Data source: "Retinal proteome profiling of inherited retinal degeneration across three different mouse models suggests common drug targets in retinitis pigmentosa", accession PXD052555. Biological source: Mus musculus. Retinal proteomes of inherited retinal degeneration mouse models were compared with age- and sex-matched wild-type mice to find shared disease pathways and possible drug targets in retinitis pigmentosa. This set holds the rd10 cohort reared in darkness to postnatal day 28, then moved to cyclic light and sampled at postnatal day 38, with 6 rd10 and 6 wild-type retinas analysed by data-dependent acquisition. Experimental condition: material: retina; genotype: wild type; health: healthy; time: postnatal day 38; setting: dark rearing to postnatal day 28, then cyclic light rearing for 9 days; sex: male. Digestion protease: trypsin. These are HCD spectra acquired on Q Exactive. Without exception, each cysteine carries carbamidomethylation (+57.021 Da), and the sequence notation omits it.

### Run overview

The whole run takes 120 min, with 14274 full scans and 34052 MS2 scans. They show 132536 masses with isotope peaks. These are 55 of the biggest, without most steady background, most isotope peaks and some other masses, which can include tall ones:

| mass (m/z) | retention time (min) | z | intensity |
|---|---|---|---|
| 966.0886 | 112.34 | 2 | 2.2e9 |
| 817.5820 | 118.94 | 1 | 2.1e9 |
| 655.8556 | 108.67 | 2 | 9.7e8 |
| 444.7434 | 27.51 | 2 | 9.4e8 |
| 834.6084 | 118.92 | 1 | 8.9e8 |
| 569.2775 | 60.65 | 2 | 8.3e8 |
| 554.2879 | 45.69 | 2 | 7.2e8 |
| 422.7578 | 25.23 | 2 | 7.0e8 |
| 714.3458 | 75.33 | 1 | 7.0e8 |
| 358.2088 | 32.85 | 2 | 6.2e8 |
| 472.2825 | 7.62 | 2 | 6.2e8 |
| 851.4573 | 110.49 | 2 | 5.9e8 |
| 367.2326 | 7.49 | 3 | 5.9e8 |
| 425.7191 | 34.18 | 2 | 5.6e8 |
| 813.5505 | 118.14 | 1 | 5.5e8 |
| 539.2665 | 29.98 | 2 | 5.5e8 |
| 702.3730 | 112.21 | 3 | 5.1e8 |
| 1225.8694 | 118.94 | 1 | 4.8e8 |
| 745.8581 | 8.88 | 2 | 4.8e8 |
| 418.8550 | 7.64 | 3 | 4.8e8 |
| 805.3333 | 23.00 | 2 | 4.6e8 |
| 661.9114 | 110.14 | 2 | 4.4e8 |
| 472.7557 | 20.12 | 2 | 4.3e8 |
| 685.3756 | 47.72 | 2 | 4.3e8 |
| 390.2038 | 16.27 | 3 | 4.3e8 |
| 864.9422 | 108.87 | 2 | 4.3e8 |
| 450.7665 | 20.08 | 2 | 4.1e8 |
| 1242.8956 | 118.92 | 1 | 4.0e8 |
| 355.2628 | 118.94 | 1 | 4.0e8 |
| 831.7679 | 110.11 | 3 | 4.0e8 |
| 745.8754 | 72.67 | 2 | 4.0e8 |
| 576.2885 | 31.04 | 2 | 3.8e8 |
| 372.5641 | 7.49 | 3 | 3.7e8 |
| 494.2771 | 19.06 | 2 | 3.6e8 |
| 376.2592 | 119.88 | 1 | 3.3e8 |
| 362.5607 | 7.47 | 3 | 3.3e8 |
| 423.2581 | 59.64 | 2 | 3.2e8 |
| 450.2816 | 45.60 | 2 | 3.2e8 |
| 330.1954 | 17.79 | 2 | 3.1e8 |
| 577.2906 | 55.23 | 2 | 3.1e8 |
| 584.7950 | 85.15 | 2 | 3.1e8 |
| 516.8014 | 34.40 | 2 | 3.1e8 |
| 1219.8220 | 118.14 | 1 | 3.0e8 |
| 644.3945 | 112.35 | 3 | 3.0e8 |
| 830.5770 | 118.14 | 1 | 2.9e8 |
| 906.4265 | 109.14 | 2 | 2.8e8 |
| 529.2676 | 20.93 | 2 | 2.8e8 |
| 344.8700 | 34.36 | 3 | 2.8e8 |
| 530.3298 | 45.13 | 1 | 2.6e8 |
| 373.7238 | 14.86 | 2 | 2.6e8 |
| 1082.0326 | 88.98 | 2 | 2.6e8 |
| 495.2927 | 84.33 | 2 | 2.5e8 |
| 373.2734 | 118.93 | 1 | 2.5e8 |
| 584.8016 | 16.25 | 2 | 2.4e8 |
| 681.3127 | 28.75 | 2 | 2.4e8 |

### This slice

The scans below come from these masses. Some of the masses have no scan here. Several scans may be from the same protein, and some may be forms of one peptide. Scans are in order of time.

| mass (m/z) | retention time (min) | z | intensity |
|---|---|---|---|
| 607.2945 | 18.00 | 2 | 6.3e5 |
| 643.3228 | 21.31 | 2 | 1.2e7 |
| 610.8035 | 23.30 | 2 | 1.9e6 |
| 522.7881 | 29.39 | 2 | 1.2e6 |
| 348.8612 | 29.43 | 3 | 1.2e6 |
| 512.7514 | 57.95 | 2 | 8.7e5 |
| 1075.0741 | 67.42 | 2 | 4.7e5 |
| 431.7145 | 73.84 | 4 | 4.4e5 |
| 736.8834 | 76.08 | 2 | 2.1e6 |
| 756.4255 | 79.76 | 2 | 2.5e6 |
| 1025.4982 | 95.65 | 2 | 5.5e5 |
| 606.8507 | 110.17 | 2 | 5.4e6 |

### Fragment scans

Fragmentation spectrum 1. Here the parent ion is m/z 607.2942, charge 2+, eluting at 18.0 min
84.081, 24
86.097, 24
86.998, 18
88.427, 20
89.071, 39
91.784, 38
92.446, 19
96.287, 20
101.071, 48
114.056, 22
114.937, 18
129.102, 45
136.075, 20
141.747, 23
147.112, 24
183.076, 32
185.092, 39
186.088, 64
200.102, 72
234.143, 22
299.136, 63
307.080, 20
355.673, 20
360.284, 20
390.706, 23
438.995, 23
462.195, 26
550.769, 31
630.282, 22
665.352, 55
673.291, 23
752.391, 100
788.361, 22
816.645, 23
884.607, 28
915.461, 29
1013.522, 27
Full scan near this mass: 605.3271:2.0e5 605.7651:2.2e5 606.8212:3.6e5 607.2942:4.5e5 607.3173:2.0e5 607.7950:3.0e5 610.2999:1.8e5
Explained peaks: [(147.112, "y1"), (665.352, "y6"), (752.391, "y7"), (915.461, "y8"), (550.769, "y10++"), (114.056, "b1"), (185.092, "b2"), (299.136, "b3"), (462.195, "b4"), (129.102, "y1-H2O"), (84.081, "immonium K-NH3"), (136.075, "immonium Y")]
Top candidate: [Acetyl]-AANYSSTSSRK - high, 99%

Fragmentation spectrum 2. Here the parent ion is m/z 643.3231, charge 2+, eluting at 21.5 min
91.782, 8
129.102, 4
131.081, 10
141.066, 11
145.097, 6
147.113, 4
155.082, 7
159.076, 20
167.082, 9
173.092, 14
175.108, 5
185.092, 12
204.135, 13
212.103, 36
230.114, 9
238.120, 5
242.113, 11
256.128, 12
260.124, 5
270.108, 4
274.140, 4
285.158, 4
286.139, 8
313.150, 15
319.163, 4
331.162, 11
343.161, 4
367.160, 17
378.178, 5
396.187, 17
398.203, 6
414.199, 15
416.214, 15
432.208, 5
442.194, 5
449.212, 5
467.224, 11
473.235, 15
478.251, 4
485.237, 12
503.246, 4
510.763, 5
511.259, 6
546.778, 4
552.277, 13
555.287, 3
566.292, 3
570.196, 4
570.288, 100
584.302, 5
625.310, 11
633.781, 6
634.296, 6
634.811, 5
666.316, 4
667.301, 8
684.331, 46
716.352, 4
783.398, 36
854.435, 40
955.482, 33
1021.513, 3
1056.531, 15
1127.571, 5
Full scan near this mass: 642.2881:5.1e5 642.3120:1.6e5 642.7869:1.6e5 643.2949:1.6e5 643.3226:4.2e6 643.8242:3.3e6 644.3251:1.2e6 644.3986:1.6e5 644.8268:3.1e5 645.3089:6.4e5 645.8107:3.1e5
Explained peaks: [(147.113, "y1"), (204.135, "y2"), (319.163, "y3"), (416.214, "y4"), (473.235, "y5"), (570.288, "y6"), (684.331, "y7"), (783.398, "y8"), (854.435, "y9"), (955.482, "y10"), (1056.531, "y11"), (1127.571, "y12"), (159.076, "b2"), (230.114, "b3"), (331.162, "b4"), (432.208, "b5"), (503.246, "b6"), (716.352, "b8"), (129.102, "y1-H2O"), (398.203, "y4-H2O"), (552.277, "y6-H2O"), (666.316, "y7-H2O"), (667.301, "y7-NH3"), (555.287, "y12-H2O++"), (141.066, "b2-H2O"), (212.103, "b3-H2O"), (313.150, "b4-H2O"), (414.199, "b5-H2O"), (485.237, "b6-H2O"), (584.302, "b7-H2O"), (131.081, "a2"), (634.811, "p-NH3++"), (145.097, "int. AT-CO"), (155.082, "int. PG"), (173.092, "int. AT"), (242.113, "int. SAT-H2O"), (256.128, "int. ATT-H2O"), (260.124, "int. SAT"), (270.108, "int. GPD"), (274.140, "int. ATT"), (285.158, "int. AVN"), (367.160, "int. PGPD")]
Top candidate: ASATTAVNPGPDGK - high, 99%

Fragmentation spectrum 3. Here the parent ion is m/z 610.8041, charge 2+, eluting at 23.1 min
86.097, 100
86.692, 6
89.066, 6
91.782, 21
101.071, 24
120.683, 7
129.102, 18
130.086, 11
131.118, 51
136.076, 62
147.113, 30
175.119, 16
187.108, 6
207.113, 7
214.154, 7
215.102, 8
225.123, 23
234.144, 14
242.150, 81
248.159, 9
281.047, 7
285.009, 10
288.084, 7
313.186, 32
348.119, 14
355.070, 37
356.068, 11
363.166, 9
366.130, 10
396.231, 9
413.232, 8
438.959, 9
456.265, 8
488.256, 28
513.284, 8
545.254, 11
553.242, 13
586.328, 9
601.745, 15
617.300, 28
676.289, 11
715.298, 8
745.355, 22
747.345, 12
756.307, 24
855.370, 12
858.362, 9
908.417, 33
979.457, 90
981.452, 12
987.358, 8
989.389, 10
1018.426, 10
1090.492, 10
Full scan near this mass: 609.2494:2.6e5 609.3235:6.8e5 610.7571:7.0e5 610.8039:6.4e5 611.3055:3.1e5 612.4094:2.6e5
Explained peaks: [(175.119, "y1"), (488.256, "y4"), (617.300, "y5"), (745.355, "y6"), (908.417, "y7"), (979.457, "y8"), (242.150, "b2"), (313.186, "b3"), (1090.492, "y9-NH3"), (545.254, "y9-H2O++"), (225.123, "b2-NH3"), (214.154, "a2"), (363.166, "int. QAY"), (86.097, "immonium L/I"), (101.071, "immonium Q"), (136.076, "immonium Y")]
Top candidate: LQAYQEGQQR - high, 99%

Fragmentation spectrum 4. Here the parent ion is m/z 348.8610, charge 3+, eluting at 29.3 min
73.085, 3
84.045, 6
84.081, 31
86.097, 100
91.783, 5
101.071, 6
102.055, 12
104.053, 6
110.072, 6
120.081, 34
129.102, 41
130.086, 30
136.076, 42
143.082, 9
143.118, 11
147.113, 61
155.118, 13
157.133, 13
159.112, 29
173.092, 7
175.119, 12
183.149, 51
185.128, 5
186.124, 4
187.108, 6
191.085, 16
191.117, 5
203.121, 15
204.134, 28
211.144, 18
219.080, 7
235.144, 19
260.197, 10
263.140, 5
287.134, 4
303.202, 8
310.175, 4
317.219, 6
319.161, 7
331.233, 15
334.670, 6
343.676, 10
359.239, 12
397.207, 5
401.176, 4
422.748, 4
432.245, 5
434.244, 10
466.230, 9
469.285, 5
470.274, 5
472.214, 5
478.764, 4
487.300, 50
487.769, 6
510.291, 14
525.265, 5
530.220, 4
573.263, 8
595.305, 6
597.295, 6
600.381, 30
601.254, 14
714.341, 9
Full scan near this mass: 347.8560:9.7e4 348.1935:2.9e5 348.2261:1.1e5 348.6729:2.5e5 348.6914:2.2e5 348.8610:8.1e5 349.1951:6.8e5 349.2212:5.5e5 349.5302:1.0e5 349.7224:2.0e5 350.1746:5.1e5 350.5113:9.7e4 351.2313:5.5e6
Explained peaks: [(147.113, "y1"), (260.197, "y2"), (331.233, "y3"), (422.748, "y7++"), (472.214, "b4"), (601.254, "b5"), (714.341, "b6"), (129.102, "y1-H2O"), (130.086, "y1-NH3"), (173.092, "a2"), (573.263, "a5"), (401.176, "int. ERD"), (530.220, "int. ERDE"), (84.045, "immonium E-H2O"), (84.081, "immonium K-NH3"), (86.097, "immonium L/I"), (102.055, "immonium E")]
Top candidate: AERDELAIK - high, 99%

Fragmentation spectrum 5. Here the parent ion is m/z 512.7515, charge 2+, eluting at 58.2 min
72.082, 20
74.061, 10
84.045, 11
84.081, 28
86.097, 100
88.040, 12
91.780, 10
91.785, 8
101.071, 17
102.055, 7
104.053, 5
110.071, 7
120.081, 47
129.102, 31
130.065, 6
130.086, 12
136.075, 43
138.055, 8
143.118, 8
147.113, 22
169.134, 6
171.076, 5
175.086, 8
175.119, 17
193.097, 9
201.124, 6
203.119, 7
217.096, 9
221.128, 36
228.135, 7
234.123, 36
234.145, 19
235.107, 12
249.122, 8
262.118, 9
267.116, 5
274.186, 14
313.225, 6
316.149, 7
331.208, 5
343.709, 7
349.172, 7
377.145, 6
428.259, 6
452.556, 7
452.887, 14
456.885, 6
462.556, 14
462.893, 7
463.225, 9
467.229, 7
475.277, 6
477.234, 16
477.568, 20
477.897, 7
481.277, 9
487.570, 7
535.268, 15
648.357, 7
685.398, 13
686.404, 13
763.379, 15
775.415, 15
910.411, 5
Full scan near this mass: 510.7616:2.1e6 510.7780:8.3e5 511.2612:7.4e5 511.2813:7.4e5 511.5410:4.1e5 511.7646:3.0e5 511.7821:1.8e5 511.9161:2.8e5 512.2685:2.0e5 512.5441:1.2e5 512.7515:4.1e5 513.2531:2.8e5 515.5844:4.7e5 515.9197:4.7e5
Explained peaks: [(147.113, "y1"), (234.145, "y2"), (349.172, "y3"), (535.268, "y5"), (648.357, "y6"), (763.379, "y7"), (262.118, "b2"), (377.145, "b3"), (129.102, "y1-H2O"), (130.086, "y1-NH3"), (234.123, "a2"), (316.149, "int. DIS"), (72.082, "immonium V"), (84.081, "immonium K-NH3"), (86.097, "immonium L/I"), (88.040, "immonium D"), (120.081, "immonium F")]
Top candidate: NFDISVDSK - high, 99%

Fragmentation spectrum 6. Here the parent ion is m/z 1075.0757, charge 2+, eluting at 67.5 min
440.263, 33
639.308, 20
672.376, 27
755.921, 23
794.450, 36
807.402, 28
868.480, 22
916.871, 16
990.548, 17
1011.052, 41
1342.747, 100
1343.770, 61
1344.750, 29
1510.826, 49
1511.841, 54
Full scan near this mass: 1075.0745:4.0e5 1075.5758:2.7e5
Explained peaks: [(440.263, "y4"), (794.450, "y8"), (1342.747, "y14"), (1510.826, "y16"), (755.921, "y16++"), (868.480, "y19++"), (1011.052, "y22++"), (639.308, "b8"), (807.402, "b10"), (1511.841, "y16 isotope")]
Top candidate: GAPSTGPAPAPGPTPVPASVPRPA - fairly high, 90%

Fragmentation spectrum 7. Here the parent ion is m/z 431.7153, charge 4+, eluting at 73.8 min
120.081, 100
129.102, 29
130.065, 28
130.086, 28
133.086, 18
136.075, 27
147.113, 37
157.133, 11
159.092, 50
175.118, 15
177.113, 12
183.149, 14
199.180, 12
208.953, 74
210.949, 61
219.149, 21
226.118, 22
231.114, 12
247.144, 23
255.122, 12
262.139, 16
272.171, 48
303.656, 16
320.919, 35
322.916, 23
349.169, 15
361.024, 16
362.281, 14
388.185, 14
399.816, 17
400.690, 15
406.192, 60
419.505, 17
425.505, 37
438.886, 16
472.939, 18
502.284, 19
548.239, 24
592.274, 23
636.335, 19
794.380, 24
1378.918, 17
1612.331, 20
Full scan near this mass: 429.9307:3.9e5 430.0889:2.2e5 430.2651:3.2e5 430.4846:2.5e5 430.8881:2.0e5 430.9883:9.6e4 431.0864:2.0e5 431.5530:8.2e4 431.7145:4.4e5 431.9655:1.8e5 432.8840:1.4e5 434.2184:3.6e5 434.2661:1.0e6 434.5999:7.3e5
Explained peaks: [(147.113, "y1"), (262.139, "y2"), (349.169, "y3"), (406.192, "y4"), (592.274, "y5"), (247.144, "b2"), (794.380, "b6"), (129.102, "y1-H2O"), (130.086, "y1-NH3"), (388.185, "y4-H2O"), (219.149, "a2"), (548.239, "int. IHCH"), (120.081, "immonium F"), (159.092, "immonium W")]
Top candidate: FVIHCHIPQWGSDK - high, 99%

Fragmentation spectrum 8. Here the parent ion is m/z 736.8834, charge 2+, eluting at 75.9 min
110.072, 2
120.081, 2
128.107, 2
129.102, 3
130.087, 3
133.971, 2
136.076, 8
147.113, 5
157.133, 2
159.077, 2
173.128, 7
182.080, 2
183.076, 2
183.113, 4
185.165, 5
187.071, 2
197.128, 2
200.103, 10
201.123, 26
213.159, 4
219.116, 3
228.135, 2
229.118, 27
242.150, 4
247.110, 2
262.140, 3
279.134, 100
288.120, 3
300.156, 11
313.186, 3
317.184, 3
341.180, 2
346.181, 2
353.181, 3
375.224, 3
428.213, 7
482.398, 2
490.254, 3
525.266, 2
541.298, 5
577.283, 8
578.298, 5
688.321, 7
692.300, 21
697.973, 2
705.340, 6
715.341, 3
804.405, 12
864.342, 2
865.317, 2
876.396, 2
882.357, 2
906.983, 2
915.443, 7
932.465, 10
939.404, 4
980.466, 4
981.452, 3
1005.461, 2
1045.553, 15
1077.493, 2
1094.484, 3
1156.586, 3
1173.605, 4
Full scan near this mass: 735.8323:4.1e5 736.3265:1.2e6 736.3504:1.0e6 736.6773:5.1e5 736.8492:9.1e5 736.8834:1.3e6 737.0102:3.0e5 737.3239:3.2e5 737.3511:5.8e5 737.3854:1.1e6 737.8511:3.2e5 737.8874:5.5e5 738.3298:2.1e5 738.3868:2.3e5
Explained peaks: [(147.113, "y1"), (262.140, "y2"), (375.224, "y3"), (490.254, "y4"), (577.283, "y5"), (705.340, "y6"), (804.405, "y7"), (932.465, "y8"), (1045.553, "y9"), (1173.605, "y10"), (229.118, "b2"), (300.156, "b3"), (428.213, "b4"), (541.298, "b5"), (129.102, "y1-H2O"), (130.087, "y1-NH3"), (688.321, "y6-NH3"), (915.443, "y8-NH3"), (1156.586, "y10-NH3"), (578.298, "y10-H2O++"), (201.123, "a2"), (200.103, "int. AQ"), (228.135, "int. QV"), (242.150, "int. QL"), (313.186, "int. LAQ")]
Top candidate: DLAQLQVQSDLDK - high, 99%

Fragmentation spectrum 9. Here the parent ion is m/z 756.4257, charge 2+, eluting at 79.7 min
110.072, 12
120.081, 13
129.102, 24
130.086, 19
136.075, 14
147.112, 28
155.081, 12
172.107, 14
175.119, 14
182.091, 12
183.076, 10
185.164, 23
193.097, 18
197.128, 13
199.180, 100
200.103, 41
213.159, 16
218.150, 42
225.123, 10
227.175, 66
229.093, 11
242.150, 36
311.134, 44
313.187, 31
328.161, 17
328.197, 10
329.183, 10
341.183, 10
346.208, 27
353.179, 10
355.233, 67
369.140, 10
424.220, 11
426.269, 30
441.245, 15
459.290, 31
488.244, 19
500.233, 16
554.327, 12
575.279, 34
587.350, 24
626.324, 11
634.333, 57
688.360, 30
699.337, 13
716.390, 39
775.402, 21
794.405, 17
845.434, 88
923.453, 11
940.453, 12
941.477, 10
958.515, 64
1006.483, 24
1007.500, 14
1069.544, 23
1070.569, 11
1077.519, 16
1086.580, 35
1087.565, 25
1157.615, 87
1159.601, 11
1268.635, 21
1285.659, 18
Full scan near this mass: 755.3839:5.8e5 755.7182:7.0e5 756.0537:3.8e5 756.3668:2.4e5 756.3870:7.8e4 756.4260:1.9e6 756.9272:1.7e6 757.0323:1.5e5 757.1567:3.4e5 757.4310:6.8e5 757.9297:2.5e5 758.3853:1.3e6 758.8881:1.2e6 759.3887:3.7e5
Explained peaks: [(147.112, "y1"), (218.150, "y2"), (346.208, "y3"), (459.290, "y4"), (587.350, "y5"), (716.390, "y6"), (845.434, "y7"), (958.515, "y8"), (1086.580, "y9"), (1157.615, "y10"), (1285.659, "y11"), (227.175, "b2"), (355.233, "b3"), (426.269, "b4"), (554.327, "b5"), (129.102, "y1-H2O"), (130.086, "y1-NH3"), (328.197, "y3-H2O"), (329.183, "y3-NH3"), (1069.544, "y9-NH3"), (1268.635, "y11-NH3"), (634.333, "y11-H2O++"), (199.180, "a2"), (172.107, "int. QA-CO"), (200.103, "int. QA"), (242.150, "int. LQ"), (313.187, "int. LQA"), (328.161, "int. QAQ"), (441.245, "int. LQAQ"), (500.233, "int. QLEE")]
Top candidate: LLQAQLEEQLQAK - high, 99%

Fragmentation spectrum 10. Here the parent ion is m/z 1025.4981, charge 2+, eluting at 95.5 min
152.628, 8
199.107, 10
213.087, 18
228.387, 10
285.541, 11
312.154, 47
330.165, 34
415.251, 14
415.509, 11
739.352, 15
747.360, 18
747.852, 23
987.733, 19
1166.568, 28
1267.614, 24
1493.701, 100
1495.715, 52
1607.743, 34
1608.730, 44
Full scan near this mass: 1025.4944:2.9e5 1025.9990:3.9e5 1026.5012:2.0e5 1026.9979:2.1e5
Explained peaks: [(739.352, "y5"), (1166.568, "y9"), (1267.614, "y10"), (1493.701, "y12"), (747.360, "y12++"), (1607.743, "y13"), (330.165, "b3"), (213.087, "b2-H2O"), (312.154, "b3-H2O")]
Top candidate: ETVINPETGEQIQSWYR - fairly high, 90%

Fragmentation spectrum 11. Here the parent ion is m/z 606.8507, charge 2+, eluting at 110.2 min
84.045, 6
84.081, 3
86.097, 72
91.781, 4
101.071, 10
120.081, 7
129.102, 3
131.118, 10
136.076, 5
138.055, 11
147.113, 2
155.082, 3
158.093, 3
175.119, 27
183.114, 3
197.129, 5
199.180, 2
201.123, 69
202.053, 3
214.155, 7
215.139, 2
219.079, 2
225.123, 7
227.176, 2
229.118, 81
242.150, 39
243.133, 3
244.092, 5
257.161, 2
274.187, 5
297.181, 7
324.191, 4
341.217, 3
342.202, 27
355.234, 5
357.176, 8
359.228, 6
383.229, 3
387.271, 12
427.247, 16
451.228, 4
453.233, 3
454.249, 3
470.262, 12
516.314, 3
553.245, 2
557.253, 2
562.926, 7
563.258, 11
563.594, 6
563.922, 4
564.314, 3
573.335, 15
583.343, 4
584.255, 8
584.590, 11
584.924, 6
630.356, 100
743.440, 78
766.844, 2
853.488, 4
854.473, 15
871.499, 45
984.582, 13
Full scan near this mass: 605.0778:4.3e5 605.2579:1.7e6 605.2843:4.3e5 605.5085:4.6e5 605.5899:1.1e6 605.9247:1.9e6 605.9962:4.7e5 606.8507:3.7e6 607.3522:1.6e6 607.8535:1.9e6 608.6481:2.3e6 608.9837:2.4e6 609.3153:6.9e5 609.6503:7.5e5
Explained peaks: [(175.119, "y1"), (274.187, "y2"), (387.271, "y3"), (516.314, "y4"), (573.335, "y5"), (630.356, "y6"), (743.440, "y7"), (871.499, "y8"), (984.582, "y9"), (229.118, "b2"), (342.202, "b3"), (470.262, "b4"), (583.343, "b5"), (158.093, "y1-NH3"), (257.161, "y2-NH3"), (853.488, "y8-H2O"), (854.473, "y8-NH3"), (427.247, "y8-H2O++"), (324.191, "b3-H2O"), (453.233, "b4-NH3"), (201.123, "a2"), (199.180, "int. LL-CO"), (214.155, "int. LQ-CO"), (215.139, "int. EL-CO"), (225.123, "int. EL-H2O"), (227.176, "int. LL"), (242.150, "int. LQ"), (243.133, "int. EL"), (244.092, "int. GGE"), (355.234, "int. LLQ"), (357.176, "int. LGGE"), (84.045, "immonium E-H2O"), (86.097, "immonium L/I"), (101.071, "immonium Q")]
Top candidate: DLLQLGGELVR - high, 99%

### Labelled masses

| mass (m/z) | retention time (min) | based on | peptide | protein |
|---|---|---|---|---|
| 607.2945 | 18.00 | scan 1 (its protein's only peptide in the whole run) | [Acetyl]-AANYSSTSSRK | Tmem43 (rests on one peptide) |
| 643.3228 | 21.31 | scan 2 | ASATTAVNPGPDGK | Crybb1 |
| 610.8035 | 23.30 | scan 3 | LQAYQEGQQR | Crocc |
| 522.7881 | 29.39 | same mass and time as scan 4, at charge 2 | AERDELAIK | Crocc |
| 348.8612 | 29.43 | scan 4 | AERDELAIK | Crocc |
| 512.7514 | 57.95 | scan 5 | NFDISVDSK | a variant or close relative of Prom1 |
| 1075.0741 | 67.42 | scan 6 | GAPSTGPAPAPGPTPVPASVPRPA | Crybb1 |
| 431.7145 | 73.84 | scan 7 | FVIHCHIPQWGSDK | Macroh2a2 |
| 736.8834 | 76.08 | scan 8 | DLAQLQVQSDLDK | Crocc |
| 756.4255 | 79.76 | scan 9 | LLQAQLEEQLQAK | Crocc |
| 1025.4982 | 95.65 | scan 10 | ETVINPETGEQIQSWYR | Dpp3 |
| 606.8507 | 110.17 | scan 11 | DLLQLGGELVR | Crocc |

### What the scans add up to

- Scans 2 and 6: 2 peptides of Beta-crystallin B1 (Crybb1, Q9WVJ5). These scans cover residues 7-20 and 23-46 of its 250 residues.
- Scans 3, 4, 8, 9 and 11: 5 peptides of Rootletin (Crocc, Q8CJ40). These scans cover residues 104-112, 161-170, 322-332, 364-376 and 382-394 of its 2009 residues.